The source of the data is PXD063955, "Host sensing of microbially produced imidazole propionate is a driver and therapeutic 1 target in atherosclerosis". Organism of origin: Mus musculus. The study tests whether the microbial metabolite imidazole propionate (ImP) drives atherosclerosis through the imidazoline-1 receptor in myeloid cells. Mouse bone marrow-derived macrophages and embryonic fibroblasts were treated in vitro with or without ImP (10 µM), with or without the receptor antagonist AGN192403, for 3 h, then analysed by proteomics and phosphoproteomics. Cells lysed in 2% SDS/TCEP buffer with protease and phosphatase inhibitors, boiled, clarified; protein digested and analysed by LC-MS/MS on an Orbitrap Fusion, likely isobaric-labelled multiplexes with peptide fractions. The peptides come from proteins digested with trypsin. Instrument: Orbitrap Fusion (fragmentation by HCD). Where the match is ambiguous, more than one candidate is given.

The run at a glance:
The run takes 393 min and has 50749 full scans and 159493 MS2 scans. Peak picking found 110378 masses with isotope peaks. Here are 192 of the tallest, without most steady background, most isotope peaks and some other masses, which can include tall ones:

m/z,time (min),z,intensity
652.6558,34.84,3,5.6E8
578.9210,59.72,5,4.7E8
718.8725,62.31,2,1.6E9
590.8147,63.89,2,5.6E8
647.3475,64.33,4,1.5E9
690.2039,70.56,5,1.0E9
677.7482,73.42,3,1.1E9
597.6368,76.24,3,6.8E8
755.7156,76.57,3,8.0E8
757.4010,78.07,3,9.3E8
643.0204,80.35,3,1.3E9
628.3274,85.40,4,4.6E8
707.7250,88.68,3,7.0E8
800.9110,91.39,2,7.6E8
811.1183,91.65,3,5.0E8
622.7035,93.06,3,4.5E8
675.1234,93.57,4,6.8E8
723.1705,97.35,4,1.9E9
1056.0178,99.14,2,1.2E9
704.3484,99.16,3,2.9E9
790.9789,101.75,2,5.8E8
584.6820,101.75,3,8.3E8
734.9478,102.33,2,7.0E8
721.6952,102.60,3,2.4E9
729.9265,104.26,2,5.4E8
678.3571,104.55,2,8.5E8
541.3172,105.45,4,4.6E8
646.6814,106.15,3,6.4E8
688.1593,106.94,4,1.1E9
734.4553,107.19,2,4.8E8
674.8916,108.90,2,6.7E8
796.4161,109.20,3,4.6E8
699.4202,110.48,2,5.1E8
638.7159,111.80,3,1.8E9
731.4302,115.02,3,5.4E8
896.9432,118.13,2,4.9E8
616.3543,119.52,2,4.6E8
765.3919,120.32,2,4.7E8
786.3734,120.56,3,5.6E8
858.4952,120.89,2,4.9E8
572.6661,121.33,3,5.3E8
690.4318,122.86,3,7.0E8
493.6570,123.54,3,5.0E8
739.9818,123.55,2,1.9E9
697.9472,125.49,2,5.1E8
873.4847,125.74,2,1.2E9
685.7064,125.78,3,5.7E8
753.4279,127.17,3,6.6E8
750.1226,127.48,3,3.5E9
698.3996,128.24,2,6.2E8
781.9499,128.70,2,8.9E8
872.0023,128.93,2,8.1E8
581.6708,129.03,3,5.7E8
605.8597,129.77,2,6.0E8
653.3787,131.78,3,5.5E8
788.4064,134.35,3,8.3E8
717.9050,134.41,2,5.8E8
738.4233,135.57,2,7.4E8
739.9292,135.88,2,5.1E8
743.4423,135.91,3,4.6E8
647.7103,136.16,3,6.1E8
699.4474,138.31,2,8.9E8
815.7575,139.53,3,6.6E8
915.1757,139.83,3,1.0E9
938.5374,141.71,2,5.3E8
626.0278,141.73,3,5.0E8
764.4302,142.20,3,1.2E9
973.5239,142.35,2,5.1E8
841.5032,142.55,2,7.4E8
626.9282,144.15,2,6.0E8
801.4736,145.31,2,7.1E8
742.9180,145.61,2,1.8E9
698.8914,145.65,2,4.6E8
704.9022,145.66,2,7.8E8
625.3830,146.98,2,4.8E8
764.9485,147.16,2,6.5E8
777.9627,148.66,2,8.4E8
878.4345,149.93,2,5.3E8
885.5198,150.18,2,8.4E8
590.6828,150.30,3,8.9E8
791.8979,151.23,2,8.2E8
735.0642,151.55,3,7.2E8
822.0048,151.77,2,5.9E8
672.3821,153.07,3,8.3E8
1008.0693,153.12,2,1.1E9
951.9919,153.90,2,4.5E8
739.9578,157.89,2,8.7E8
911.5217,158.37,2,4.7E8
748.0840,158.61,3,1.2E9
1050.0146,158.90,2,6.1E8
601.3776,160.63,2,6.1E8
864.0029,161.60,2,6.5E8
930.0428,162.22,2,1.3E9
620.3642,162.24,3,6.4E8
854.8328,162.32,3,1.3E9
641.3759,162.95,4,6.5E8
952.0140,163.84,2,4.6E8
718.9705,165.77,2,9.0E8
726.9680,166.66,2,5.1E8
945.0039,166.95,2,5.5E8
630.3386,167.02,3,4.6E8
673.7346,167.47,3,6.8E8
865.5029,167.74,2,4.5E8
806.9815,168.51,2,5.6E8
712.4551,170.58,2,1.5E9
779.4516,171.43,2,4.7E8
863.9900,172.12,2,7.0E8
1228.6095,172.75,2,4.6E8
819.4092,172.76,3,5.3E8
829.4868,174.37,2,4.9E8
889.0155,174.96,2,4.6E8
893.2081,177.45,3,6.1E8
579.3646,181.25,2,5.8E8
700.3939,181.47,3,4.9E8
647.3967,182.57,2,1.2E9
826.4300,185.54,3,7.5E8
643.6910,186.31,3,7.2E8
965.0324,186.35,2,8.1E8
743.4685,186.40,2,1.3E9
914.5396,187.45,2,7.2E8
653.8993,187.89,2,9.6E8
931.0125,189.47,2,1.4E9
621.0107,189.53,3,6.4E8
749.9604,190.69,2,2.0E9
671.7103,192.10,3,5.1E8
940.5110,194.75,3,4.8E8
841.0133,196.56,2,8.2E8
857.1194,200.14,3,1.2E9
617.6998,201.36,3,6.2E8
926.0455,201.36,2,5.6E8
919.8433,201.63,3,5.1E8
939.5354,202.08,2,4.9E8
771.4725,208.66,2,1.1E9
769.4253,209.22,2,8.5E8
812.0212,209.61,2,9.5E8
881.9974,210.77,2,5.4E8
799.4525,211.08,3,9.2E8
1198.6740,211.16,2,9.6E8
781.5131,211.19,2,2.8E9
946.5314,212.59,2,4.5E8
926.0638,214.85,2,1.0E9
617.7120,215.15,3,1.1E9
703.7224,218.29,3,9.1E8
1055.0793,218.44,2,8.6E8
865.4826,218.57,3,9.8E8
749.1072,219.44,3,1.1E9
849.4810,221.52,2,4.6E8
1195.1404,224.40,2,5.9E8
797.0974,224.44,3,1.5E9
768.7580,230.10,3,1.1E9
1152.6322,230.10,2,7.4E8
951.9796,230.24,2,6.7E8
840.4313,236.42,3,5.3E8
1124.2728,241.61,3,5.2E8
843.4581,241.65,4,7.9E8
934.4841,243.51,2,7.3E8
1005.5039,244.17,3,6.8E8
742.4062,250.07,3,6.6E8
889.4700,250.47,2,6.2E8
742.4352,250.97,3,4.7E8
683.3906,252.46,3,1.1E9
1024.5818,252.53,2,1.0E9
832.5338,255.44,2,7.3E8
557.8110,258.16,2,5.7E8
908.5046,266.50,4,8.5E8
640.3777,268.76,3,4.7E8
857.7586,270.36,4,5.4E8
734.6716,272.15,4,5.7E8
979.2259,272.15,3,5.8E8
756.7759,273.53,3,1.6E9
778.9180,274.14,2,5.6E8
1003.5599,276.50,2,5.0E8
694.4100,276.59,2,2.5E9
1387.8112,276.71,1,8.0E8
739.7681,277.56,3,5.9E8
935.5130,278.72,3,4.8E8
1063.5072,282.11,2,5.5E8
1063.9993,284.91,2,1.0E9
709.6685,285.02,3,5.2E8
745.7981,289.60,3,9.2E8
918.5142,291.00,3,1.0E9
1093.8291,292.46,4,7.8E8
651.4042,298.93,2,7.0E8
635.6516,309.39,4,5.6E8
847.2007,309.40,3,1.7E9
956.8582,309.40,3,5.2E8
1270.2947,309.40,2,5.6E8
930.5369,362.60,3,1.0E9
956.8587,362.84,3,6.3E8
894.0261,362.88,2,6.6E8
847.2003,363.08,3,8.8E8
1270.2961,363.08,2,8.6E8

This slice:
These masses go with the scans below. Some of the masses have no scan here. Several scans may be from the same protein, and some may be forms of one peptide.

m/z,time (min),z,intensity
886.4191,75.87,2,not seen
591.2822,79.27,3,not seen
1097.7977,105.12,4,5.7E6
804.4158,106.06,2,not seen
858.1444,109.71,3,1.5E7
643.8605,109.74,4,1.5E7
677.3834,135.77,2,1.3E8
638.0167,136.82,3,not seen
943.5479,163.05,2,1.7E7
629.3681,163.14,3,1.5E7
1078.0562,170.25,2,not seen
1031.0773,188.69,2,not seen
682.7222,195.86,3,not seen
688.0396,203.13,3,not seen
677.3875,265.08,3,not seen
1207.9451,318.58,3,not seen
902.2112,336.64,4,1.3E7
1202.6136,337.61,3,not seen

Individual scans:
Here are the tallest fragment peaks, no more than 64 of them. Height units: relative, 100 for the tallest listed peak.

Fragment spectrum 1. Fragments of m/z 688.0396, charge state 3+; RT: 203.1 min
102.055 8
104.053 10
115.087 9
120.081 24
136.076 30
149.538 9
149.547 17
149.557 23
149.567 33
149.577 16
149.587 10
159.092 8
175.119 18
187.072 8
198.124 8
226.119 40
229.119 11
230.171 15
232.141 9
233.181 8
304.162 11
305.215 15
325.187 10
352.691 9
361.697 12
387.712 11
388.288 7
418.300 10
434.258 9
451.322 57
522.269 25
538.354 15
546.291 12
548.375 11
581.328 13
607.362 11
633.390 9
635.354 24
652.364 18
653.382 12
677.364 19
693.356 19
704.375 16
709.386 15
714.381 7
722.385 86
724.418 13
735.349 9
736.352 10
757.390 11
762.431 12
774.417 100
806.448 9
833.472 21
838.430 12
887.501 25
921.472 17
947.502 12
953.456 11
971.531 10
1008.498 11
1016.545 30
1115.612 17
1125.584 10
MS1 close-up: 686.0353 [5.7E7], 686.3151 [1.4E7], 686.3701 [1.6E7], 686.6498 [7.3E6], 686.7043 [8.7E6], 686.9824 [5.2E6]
Fragment matches: 102.055 (immonium E) | 136.076 (immonium Y) | 175.119 (y1) | 198.124 (int PQ-CO) | 226.119 (int PQ) | 229.119 (int VE) | 304.162 (y2) | 305.215 (tag ion) | 325.187 (int PQV) | 387.712 (y6++) | 522.269 (b2) | 607.362 (a3) | 635.354 (b3) | 677.364 (y5) | 704.375 (b4-H2O) | 714.381 (y12++) | 722.385 (b4) | 757.390 (y6-NH3) | 774.417 (y6) | 887.501 (y7) | 947.502 (b6) | 1016.545 (y8) | 1115.612 (y9)
Interpretation: [TMTpro]-GC[Carbamidomethyl]ISPQVELPPYLER
Confidence: very strong
Could also be: none found
Protein: WD and tetratricopeptide repeats protein 1 (Wdtc1, Q80ZK9)

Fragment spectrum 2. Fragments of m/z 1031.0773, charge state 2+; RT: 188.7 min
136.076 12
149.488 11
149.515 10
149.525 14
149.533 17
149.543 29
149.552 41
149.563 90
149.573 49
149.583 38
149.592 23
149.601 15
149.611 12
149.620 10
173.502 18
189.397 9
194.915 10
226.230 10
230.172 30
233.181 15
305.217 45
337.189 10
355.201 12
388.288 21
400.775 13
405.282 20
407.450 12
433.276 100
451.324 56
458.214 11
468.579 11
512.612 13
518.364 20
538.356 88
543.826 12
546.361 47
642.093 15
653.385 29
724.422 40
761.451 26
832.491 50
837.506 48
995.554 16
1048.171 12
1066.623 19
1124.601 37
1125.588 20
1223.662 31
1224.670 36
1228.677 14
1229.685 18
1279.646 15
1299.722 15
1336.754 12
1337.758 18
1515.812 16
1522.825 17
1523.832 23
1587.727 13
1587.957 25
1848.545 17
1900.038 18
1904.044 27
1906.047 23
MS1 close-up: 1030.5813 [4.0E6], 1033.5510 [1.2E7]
Fragment matches: 136.076 (immonium Y) | 305.217 (tag ion) | 405.282 (a1) | 433.276 (b1) | 451.324 (y1) | 518.364 (a2) | 538.356 (y2) | 546.361 (b2) | 653.385 (y3) | 724.422 (y4) | 761.451 (b4) | 832.491 (b5) | 837.506 (y5) | 995.554 (b6) | 1124.601 (b7) | 1223.662 (b8) | 1224.670 (b8 M+1) | 1228.677 (y8) | 1229.685 (y8 M+1) | 1299.722 (y9) | 1336.754 (b9) | 1337.758 (b9 M+1) | 1522.825 (b11) | 1523.832 (b11 M+1)
Interpretation: [TMTpro]-QISQAYEVLADSK[TMTpro] selected as M+1
Confidence: strong
Could also be: [TMTpro]-QLSEYEGILDASK[TMTpro] [very weak]
Another sequence also explains some of the peaks.
Protein: DnaJ homolog subfamily A member 1 (Dnaja1, P63037)

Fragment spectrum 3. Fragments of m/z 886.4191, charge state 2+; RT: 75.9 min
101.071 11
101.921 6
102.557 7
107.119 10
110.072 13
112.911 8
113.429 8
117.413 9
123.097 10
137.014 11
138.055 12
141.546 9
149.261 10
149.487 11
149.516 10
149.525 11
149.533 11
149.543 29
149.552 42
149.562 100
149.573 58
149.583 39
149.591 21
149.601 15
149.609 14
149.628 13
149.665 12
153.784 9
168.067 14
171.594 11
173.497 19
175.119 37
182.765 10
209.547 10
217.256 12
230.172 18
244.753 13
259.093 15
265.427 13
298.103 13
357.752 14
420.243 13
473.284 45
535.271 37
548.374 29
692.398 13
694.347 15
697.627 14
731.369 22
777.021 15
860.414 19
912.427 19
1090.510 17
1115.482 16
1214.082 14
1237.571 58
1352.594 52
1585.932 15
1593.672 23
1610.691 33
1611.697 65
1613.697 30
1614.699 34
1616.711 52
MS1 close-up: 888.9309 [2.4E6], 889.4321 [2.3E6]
Fragment matches: 101.071 (immonium Q) | 175.119 (y1) | 420.243 (b1) | 473.284 (y4) | 535.271 (b2) | 731.369 (y6) | 860.414 (y7) | 912.427 (b5) | 1090.510 (y9) | 1237.571 (y10) | 1352.594 (y11)
Interpretation: [TMTpro]-N[Deamidated]DFTEEEEAQVR
Confidence: very strong
Could also be: none found
Protein: S-phase kinase-associated protein 1 (Skp1, Q9WTX5)

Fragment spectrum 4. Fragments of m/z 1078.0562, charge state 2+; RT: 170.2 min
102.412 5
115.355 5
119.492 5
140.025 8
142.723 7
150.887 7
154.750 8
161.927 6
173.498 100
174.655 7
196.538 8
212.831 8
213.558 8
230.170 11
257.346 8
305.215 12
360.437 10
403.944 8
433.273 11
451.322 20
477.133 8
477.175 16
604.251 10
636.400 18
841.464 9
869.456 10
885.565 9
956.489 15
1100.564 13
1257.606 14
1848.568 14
Fragment matches: 305.215 (tag ion) | 433.273 (b2) | 451.322 (y1) | 636.400 (y3) | 841.464 (a5) | 869.456 (b5) | 956.489 (b6) | 1100.564 (y7) | 1257.606 (b9)
Interpretation: [TMTpro]-GAYC[Carbamidomethyl]LSVSDFDNAK[TMTpro]
Confidence: very strong
Could also be: none found
Protein: Proto-oncogene tyrosine-protein kinase Src (Src, P05480)

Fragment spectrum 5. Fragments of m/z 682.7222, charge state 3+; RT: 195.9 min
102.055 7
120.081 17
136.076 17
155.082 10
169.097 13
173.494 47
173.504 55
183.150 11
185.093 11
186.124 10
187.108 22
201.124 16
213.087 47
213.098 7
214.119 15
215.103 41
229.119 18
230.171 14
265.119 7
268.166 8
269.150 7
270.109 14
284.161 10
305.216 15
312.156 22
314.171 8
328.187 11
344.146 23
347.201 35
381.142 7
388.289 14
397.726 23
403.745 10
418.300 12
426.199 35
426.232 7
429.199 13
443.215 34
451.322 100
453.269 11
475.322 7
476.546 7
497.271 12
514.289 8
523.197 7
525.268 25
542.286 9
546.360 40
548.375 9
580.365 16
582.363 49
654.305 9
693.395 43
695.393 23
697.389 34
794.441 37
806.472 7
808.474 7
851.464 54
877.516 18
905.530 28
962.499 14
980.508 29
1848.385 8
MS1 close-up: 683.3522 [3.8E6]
Fragment matches: 102.055 (immonium E) | 136.076 (immonium Y) | 305.216 (tag ion) | 418.300 (b1) | 451.322 (y1) | 453.269 (y5++) | 475.322 (b2) | 546.360 (b3) | 580.365 (y2) | 693.395 (b4) | 695.393 (y3) | 806.472 (b5) | 808.474 (y4) | 877.516 (b6) | 905.530 (y5)
Interpretation: [TMTpro]-IGAM[Oxidation]LAYTPLDEK[TMTpro]
Confidence: very strong
Could also be: none found
Protein: Mortality factor 4-like protein 2 (Morf4l2, Q9R0Q4) (or a close relative)

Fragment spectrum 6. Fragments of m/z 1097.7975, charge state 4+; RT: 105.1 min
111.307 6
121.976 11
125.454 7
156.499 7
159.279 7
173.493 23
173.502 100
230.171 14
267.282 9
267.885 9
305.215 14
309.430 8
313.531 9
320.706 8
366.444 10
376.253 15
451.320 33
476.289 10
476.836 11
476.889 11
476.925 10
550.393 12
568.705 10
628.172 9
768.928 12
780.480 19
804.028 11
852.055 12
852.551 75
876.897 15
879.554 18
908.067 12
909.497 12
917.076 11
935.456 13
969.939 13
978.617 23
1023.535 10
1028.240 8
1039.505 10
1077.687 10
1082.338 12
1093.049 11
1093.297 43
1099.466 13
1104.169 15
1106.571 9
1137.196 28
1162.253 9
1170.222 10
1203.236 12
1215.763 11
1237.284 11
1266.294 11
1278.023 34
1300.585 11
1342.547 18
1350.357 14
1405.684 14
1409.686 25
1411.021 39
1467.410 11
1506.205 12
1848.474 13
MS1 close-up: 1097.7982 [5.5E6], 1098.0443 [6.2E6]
Fragment matches: 305.215 (tag ion) | 376.253 (b1) | 451.320 (y1) | 550.393 (y2) | 568.705 (y10+++) | 780.480 (y4) | 804.028 (y9++) | 852.551 (y10++) | 876.897 (b15++) | 879.554 (y5) | 908.067 (y11-H2O++) | 917.076 (y11++) | 969.939 (b17++) | 978.617 (y6) | 1077.687 (y7) | 1093.049 (p-H2O++++) | 1093.297 (p-NH3++++) | 1104.169 (b26+++) | 1137.196 (b27+++) | 1170.222 (b28+++) | 1203.236 (b29+++) | 1278.023 (b22++) | 1342.547 (b23++)
Interpretation: [TMTpro]-ASESPAGGGSSEC[Carbamidomethyl]RDGEEEENDEPPK[TMTpro]VVVTEVK[TMTpro] selected as M+1
Confidence: strong
Could also be: none found
Protein: Nuclear pore complex protein Nup50 (Nup50, Q9JIH2)

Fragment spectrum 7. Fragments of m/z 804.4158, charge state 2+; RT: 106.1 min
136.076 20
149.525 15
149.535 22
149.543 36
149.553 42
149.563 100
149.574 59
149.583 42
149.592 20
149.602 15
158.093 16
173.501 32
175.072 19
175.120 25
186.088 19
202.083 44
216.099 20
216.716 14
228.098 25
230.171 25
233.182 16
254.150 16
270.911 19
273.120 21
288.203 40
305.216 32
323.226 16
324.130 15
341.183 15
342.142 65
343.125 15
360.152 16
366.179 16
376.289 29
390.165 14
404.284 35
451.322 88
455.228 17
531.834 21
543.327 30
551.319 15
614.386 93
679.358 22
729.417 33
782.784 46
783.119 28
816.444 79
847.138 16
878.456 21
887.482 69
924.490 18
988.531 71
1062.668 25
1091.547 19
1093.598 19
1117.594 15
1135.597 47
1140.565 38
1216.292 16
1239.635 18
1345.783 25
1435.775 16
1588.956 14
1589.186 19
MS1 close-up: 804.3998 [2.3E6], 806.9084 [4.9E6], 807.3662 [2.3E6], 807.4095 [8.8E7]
Fragment matches: 136.076 (immonium Y) | 202.083 (b2) | 273.120 (b3) | 305.216 (tag ion) | 342.142 (b4-H2O) | 343.125 (b4-NH3) | 360.152 (b4) | 451.322 (y1) | 455.228 (b5-H2O) | 614.386 (y2) | 729.417 (y3) | 816.444 (y4) | 887.482 (y5) | 988.531 (y6) | 1117.594 (y7-H2O) | 1135.597 (y7)
Interpretation: NSASLFTASDYK[TMTpro]
Confidence: very strong
Could also be: none found
Protein: Mortality factor 4-like protein 2 (Morf4l2, Q9R0Q4)

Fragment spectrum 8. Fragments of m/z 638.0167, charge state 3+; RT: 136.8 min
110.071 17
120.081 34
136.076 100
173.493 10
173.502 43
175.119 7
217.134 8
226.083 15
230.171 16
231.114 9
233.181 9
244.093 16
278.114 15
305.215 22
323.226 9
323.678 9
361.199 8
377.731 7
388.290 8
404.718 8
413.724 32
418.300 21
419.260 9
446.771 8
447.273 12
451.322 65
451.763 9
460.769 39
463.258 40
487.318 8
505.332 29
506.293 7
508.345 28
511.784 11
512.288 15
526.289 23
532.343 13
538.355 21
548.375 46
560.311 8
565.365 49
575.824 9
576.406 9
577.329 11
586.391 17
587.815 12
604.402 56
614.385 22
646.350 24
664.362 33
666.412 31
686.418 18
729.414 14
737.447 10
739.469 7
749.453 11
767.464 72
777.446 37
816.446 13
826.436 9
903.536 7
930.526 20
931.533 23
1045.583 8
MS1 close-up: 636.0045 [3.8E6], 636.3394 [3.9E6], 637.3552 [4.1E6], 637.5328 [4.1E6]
Against scan 7, this peptide measures about 304.21 Da heavier. Recurring here: that scan's y1, y2, y3 and y4. Moved by the same mass: that scan's b2 to 506.293, b3 to 577.329, b4 to 664.362.
Fragment matches: 120.081 (immonium F) | 136.076 (immonium Y) | 305.215 (tag ion) | 419.260 (b1) | 451.322 (y1) | 506.293 (b2) | 577.329 (b3) | 614.385 (y2) | 646.350 (b4-H2O) | 664.362 (b4) | 729.414 (y3) | 749.453 (a5) | 777.446 (b5) | 816.446 (y4)
Interpretation: [TMTpro]-NSASLFTASDYK[TMTpro]
Confidence: very strong
Could also be: none found
Protein: Mortality factor 4-like protein 2 (Morf4l2, Q9R0Q4)
Probable co-eluting peptide: [TMTpro]-ISVYYNEATGGK[TMTpro] [z=3] - 505.332 (b2) | 508.345 (y2) | 565.365 (y3) | 604.402 (b3) | 666.412 (y4) | 737.447 (y5) | 767.464 (b4) | 930.526 (b5)

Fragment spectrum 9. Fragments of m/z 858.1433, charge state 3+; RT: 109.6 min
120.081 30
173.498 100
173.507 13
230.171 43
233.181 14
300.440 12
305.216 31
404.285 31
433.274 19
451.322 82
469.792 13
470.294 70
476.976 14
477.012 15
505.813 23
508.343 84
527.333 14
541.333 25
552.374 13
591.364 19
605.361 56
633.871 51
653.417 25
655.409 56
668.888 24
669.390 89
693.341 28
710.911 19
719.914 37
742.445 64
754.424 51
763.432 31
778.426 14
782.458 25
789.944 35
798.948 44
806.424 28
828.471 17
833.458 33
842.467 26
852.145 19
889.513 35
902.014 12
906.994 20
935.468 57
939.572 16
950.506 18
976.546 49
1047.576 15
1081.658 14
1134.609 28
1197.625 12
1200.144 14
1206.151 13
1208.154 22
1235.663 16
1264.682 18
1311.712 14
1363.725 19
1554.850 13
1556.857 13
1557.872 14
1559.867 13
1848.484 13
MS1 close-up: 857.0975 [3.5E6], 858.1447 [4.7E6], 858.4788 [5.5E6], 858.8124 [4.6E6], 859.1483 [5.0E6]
Fragment matches: 120.081 (immonium F) | 305.216 (tag ion) | 451.322 (y1) | 470.294 (b3++) | 505.813 (b4++) | 508.343 (y2) | 541.333 (b5++) | 605.361 (b6++) | 633.871 (b7++) | 655.409 (y3) | 669.390 (b8++) | 710.911 (b9-H2O++) | 719.914 (b9++) | 742.445 (y4) | 754.424 (b10-H2O++) | 763.432 (b10++) | 789.944 (b11-H2O++) | 798.948 (b11++) | 833.458 (b12-H2O++) | 842.467 (b12++) | 852.145 (p-H2O+++) | 889.513 (y5) | 906.994 (b13-H2O++) | 939.572 (b3) | 950.506 (b14-H2O++) | 976.546 (y6) | 1047.576 (y7) | 1081.658 (b5) | 1134.609 (y8) | 1235.663 (y9) | 1363.725 (y11)
Interpretation: [TMTpro]-K[TMTpro]SDAAQGATSASFSFGK[TMTpro]
Confidence: very strong
Could also be: none found
Protein: Nuclear pore complex protein Nup50 (Nup50, Q9JIH2)

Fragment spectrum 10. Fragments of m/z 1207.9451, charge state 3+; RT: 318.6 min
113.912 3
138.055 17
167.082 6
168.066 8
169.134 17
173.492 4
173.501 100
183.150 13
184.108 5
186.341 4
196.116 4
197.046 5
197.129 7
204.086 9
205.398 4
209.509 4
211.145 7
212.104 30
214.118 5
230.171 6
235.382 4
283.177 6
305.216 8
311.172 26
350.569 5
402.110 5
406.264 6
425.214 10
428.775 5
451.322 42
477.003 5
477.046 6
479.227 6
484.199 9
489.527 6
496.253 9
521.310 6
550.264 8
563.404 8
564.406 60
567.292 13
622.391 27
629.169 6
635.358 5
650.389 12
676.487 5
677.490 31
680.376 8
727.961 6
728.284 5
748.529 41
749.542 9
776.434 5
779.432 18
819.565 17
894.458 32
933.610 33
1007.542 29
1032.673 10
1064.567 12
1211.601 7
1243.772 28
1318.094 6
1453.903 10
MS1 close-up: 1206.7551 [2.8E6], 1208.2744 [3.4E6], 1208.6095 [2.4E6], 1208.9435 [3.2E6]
Fragment matches: 169.134 (int PV-CO) | 183.150 (int PL-CO) | 184.108 (int PN-CO) | 197.129 (int PV) | 211.145 (int PL) | 212.104 (int PN) | 214.118 (int NV) | 305.216 (tag ion) | 311.172 (int PNV) | 406.264 (b1) | 425.214 (int PNVN) | 451.322 (y1) | 496.253 (int PNVNA) | 521.310 (int PLPNV) | 564.406 (y2) | 567.292 (int PNVNAA) | 622.391 (y9++) | 635.358 (int PLPNVN) | 650.389 (b3) | 677.490 (y3) | 748.529 (y4) | 779.432 (b4) | 819.565 (y5) | 894.458 (b5) | 933.610 (y6) | 1007.542 (b6) | 1032.673 (y7) | 1064.567 (b7) | 1211.601 (b8) | 1243.772 (y9) | 1453.903 (y11)
Interpretation: [TMTpro]-TMLEDLGM[Oxidation]DDEGDDDPVPLPNVNAAILK[TMTpro]
Confidence: very strong
Could also be: none found
Protein: S-phase kinase-associated protein 1 (Skp1, Q9WTX5)

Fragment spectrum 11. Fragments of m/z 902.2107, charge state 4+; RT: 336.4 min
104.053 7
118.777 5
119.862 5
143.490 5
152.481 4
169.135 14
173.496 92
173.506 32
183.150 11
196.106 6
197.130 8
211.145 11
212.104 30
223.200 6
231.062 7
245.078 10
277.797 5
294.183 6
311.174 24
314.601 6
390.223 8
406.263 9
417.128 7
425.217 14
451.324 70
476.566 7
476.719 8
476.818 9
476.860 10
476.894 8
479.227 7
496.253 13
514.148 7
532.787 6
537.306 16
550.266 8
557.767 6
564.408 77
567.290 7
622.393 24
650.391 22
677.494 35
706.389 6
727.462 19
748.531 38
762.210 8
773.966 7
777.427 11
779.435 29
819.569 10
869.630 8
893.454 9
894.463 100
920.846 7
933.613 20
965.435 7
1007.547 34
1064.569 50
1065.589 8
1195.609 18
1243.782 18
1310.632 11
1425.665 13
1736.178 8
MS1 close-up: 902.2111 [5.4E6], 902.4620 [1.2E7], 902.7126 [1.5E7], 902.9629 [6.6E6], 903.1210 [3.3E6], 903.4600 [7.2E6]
Against scan 10, this peptide measures about 16.00 Da lighter. The peaks in common include that scan's y1, y2, y3, y4, y5, y6, y9 and y9++. Moved by the same mass: scan 10's b8 to 1195.609.
Fragment matches: 104.053 (immonium M) | 169.135 (int PV-CO) | 183.150 (int PL-CO) | 197.130 (int PV) | 211.145 (int PL) | 212.104 (int PN) | 231.062 (int DD) | 245.078 (int ED) | 294.183 (int PVP) | 311.174 (int PNV) | 406.263 (b1) | 417.128 (int DDEG) | 425.217 (int PNVN) | 451.324 (y1) | 496.253 (int PNVNA) | 537.306 (b2) | 564.408 (y2) | 567.290 (int PNVNAA) | 622.393 (y9++) | 650.391 (b3) | 677.494 (y3) | 727.462 (y11++) | 748.531 (y4) | 779.435 (b4) | 819.569 (y5) | 894.463 (b5) | 933.613 (y6) | 1007.547 (b6) | 1064.569 (b7) | 1195.609 (b8) | 1243.782 (y9) | 1310.632 (b9) | 1425.665 (b10)
Interpretation: [TMTpro]-TMLEDLGMDDEGDDDPVPLPNVNAAILK[TMTpro]
Confidence: very strong
Could also be: none found
Protein: S-phase kinase-associated protein 1 (Skp1, Q9WTX5)

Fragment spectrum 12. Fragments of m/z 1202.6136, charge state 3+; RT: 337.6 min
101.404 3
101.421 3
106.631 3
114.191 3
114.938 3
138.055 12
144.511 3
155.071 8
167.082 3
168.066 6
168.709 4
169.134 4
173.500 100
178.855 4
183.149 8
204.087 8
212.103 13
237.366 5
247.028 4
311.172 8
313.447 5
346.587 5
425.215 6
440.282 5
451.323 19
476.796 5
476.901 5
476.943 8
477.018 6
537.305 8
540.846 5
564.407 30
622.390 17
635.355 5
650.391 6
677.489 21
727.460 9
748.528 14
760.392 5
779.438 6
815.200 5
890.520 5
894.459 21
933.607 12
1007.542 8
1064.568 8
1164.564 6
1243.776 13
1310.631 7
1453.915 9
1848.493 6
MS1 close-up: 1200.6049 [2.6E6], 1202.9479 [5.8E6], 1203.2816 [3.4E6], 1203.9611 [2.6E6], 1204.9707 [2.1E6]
The same neutral mass as scan 11, in a different charge state. The peaks in common include that scan's y1, y2, y3, y4, y6, y9, y9++ and y11++.
Fragment matches: 212.103 (int PN) | 311.172 (int PNV) | 425.215 (int PNVN) | 451.323 (y1) | 537.305 (b2) | 564.407 (y2) | 622.390 (y9++) | 635.355 (int PLPNVN) | 650.391 (b3) | 677.489 (y3) | 727.460 (y11++) | 748.528 (y4) | 779.438 (b4) | 894.459 (b5) | 933.607 (y6) | 1007.542 (b6) | 1064.568 (b7) | 1243.776 (y9) | 1310.631 (b9) | 1453.915 (y11)
Interpretation: [TMTpro]-TMLEDLGMDDEGDDDPVPLPNVNAAILK[TMTpro]
Confidence: very strong
Could also be: none found
Protein: S-phase kinase-associated protein 1 (Skp1, Q9WTX5)

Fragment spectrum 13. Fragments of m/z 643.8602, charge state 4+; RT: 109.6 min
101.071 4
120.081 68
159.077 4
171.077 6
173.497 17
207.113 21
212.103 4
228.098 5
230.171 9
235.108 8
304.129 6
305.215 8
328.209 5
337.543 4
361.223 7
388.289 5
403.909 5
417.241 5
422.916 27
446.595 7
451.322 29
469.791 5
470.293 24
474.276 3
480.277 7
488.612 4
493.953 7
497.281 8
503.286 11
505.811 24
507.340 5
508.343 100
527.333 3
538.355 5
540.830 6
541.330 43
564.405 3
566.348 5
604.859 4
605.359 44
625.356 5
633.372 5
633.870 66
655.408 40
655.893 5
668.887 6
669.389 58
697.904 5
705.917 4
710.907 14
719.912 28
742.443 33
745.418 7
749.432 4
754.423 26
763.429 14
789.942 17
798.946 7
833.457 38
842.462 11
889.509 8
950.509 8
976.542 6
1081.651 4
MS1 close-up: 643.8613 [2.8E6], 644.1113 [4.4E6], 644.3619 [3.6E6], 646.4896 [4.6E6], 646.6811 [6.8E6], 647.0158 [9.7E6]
Same neutral mass as scan 9, at another charge and at about the same time. The peaks in common include scan 9's b11++, b12++, y1, y2, y3, y4, y5 and y6.
Fragment matches: 101.071 (immonium Q) | 120.081 (immonium F) | 159.077 (int SA) | 207.113 (int SF-CO) | 235.108 (int SF) | 305.215 (tag ion) | 328.209 (y3++) | 451.322 (y1) | 470.293 (b3++) | 505.811 (b4++) | 508.343 (y2) | 541.330 (b5++) | 605.359 (b6++) | 625.356 (b7-NH3++) | 633.870 (b7++) | 655.408 (y3) | 669.389 (b8++) | 710.907 (b9-H2O++) | 719.912 (b9++) | 742.443 (y4) | 754.423 (b10-H2O++) | 763.429 (b10++) | 789.942 (b11-H2O++) | 798.946 (b11++) | 833.457 (b12-H2O++) | 842.462 (b12++) | 889.509 (y5) | 950.509 (b14-H2O++) | 976.542 (y6) | 1081.651 (b5)
Interpretation: [TMTpro]-K[TMTpro]SDAAQGATSASFSFGK[TMTpro]
Confidence: very strong
Could also be: none found
Protein: Nuclear pore complex protein Nup50 (Nup50, Q9JIH2)

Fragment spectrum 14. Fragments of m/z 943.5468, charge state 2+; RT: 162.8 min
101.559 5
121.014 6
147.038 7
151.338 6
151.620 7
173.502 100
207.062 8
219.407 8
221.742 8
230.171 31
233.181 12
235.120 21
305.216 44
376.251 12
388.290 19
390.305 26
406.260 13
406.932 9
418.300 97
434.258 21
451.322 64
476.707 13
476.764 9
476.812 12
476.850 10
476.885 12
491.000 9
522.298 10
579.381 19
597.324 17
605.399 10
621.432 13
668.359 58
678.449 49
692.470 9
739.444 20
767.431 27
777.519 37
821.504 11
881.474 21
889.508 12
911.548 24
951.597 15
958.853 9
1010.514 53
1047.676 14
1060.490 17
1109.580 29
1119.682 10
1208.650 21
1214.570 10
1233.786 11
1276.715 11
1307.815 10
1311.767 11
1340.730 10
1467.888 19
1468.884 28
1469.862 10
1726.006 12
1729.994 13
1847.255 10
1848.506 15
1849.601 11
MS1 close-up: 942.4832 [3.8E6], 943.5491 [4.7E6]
Fragment matches: 305.216 (tag ion) | 406.260 (a1) | 434.258 (b1) | 451.322 (y1) | 597.324 (b2) | 621.432 (y3) | 668.359 (b3) | 678.449 (y4) | 767.431 (b4) | 777.519 (y5) | 881.474 (b5) | 1010.514 (b6) | 1109.580 (b7) | 1119.682 (y8) | 1208.650 (b8)
Interpretation: [TMTpro]-EYAVNEVVGGIK[TMTpro]
Confidence: very strong
Could also be: none found
Protein: Mortality factor 4-like protein 2 (Morf4l2, Q9R0Q4)
Probable co-eluting peptide: [TMTpro]-LPHSVLLEIQK[TMTpro] [z=2] - 579.381 (y2) | 692.470 (y3) | 739.444 (b4) | 821.504 (y4) | 951.597 (b6) | 1047.676 (y6) | 1233.786 (y8) | 1467.888 (y10)

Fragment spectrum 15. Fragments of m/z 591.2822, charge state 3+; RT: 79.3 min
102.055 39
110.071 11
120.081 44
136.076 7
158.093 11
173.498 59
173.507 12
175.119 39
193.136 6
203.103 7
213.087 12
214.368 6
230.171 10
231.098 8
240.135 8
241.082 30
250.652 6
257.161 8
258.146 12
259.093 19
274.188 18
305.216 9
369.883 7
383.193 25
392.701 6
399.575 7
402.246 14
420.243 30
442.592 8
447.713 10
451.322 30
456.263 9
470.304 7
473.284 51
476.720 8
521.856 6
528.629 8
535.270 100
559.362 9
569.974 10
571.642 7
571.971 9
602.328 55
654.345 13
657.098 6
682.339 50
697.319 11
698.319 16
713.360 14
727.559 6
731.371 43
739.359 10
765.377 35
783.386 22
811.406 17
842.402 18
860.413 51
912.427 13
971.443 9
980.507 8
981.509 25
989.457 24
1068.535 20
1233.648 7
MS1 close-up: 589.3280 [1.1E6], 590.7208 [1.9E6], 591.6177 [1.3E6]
Same neutral mass as scan 3, in a different charge state, but 3 min later. The peaks in common include that scan's b1, b2, b5, y1, y4, y6 and y7.
Fragment matches: 102.055 (immonium E) | 120.081 (immonium F) | 158.093 (y1-NH3) | 175.119 (y1) | 203.103 (int TE-CO) | 213.087 (int TE-H2O) | 231.098 (int TE) | 241.082 (int EE-H2O) | 257.161 (y2-NH3) | 259.093 (int EE) | 274.188 (y2) | 305.216 (tag ion) | 402.246 (y3) | 420.243 (b1) | 456.263 (y4-NH3) | 473.284 (y4) | 535.270 (b2) | 602.328 (y5) | 654.345 (a3) | 682.339 (b3) | 713.360 (y6-H2O) | 731.371 (y6) | 765.377 (b4-H2O) | 783.386 (b4) | 842.402 (y7-H2O) | 860.413 (y7) | 912.427 (b5) | 971.443 (y8-H2O) | 989.457 (y8)
Interpretation: [TMTpro]-N[Deamidated]DFTEEEEAQVR
Confidence: very strong
Could also be: none found
Protein: S-phase kinase-associated protein 1 (Skp1, Q9WTX5)

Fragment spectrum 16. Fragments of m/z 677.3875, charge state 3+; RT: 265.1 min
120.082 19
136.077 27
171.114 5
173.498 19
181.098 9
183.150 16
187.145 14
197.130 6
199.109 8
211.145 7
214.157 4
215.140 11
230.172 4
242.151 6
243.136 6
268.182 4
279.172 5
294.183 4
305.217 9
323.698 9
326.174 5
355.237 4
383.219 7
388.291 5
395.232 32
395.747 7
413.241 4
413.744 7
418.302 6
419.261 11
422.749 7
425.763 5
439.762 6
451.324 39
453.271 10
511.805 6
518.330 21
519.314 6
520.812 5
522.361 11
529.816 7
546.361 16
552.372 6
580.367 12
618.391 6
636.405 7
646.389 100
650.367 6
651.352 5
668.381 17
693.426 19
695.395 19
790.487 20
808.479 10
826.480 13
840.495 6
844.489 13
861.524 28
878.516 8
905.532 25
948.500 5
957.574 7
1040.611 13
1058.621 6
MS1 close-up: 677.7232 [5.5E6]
Compared with scan 5, the neutral mass is about 16.00 Da lighter. Shared peaks include scan 5's b1, b3, y1, y2, y3, y4, y5 and y5++. Moved by the same mass: scan 5's b6 to 861.524.
Fragment matches: 136.077 (immonium Y) | 305.217 (tag ion) | 326.174 (int PLD) | 418.302 (b1) | 451.324 (y1) | 453.271 (y5++) | 546.361 (b3) | 580.367 (y2) | 668.381 (y9-H2O++) | 695.395 (y3) | 790.487 (b5) | 808.479 (y4) | 861.524 (b6) | 905.532 (y5)
Interpretation: [TMTpro]-IGAMLAYTPLDEK[TMTpro]
Confidence: very strong
Could also be: none found
Protein: Mortality factor 4-like protein 2 (Morf4l2, Q9R0Q4) (or a close relative)

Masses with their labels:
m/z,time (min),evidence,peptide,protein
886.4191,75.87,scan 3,[TMTpro]-N[Deamidated]DFTEEEEAQVR,Skp1
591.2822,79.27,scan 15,[TMTpro]-N[Deamidated]DFTEEEEAQVR,Skp1
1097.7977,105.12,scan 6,[TMTpro]-ASESPAGGGSSEC[Carbamidomethyl]RDGEEEENDEPPK[TMTpro]VVVTEVK[TMTpro] selected as M+1,Nup50
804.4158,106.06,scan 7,NSASLFTASDYK[TMTpro],Morf4l2
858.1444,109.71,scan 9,[TMTpro]-K[TMTpro]SDAAQGATSASFSFGK[TMTpro],Nup50
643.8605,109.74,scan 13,[TMTpro]-K[TMTpro]SDAAQGATSASFSFGK[TMTpro],Nup50
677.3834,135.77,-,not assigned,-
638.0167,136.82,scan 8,[TMTpro]-NSASLFTASDYK[TMTpro],Morf4l2
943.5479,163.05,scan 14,[TMTpro]-EYAVNEVVGGIK[TMTpro],Morf4l2
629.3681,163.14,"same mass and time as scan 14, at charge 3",[TMTpro]-EYAVNEVVGGIK[TMTpro],Morf4l2
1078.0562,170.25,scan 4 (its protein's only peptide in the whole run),[TMTpro]-GAYC[Carbamidomethyl]LSVSDFDNAK[TMTpro],Src (rests on one peptide)
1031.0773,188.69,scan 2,[TMTpro]-QISQAYEVLADSK[TMTpro] selected as M+1,Dnaja1
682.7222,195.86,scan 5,[TMTpro]-IGAM[Oxidation]LAYTPLDEK[TMTpro],Morf4l2 (or a close relative)
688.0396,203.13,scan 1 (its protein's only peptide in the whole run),[TMTpro]-GC[Carbamidomethyl]ISPQVELPPYLER,Wdtc1 (rests on one peptide)
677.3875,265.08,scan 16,[TMTpro]-IGAMLAYTPLDEK[TMTpro],Morf4l2 (or a close relative)
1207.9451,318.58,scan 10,[TMTpro]-TMLEDLGM[Oxidation]DDEGDDDPVPLPNVNAAILK[TMTpro],Skp1
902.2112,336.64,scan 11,[TMTpro]-TMLEDLGMDDEGDDDPVPLPNVNAAILK[TMTpro],Skp1
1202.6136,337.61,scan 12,[TMTpro]-TMLEDLGMDDEGDDDPVPLPNVNAAILK[TMTpro],Skp1

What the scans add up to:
- Scans 3, 10, 11, 12 and 15: 2 peptides of S-phase kinase-associated protein 1 (Skp1, Q9WTX5). These scans cover residues 29-56 and 143-154 of its 163 residues.
- Scans 5, 7, 8, 14 and 16: 3 peptides of Mortality factor 4-like protein 2 (Morf4l2, Q9R0Q4). These scans cover residues 176-187, 235-247 and 266-277 of its 288 residues. 1 of the peptides could also come from a close relative.
- Scans 6, 9 and 13: 2 peptides of Nuclear pore complex protein Nup50 (Nup50, Q9JIH2). These scans cover residues 257-273 and 319-351 of its 466 residues.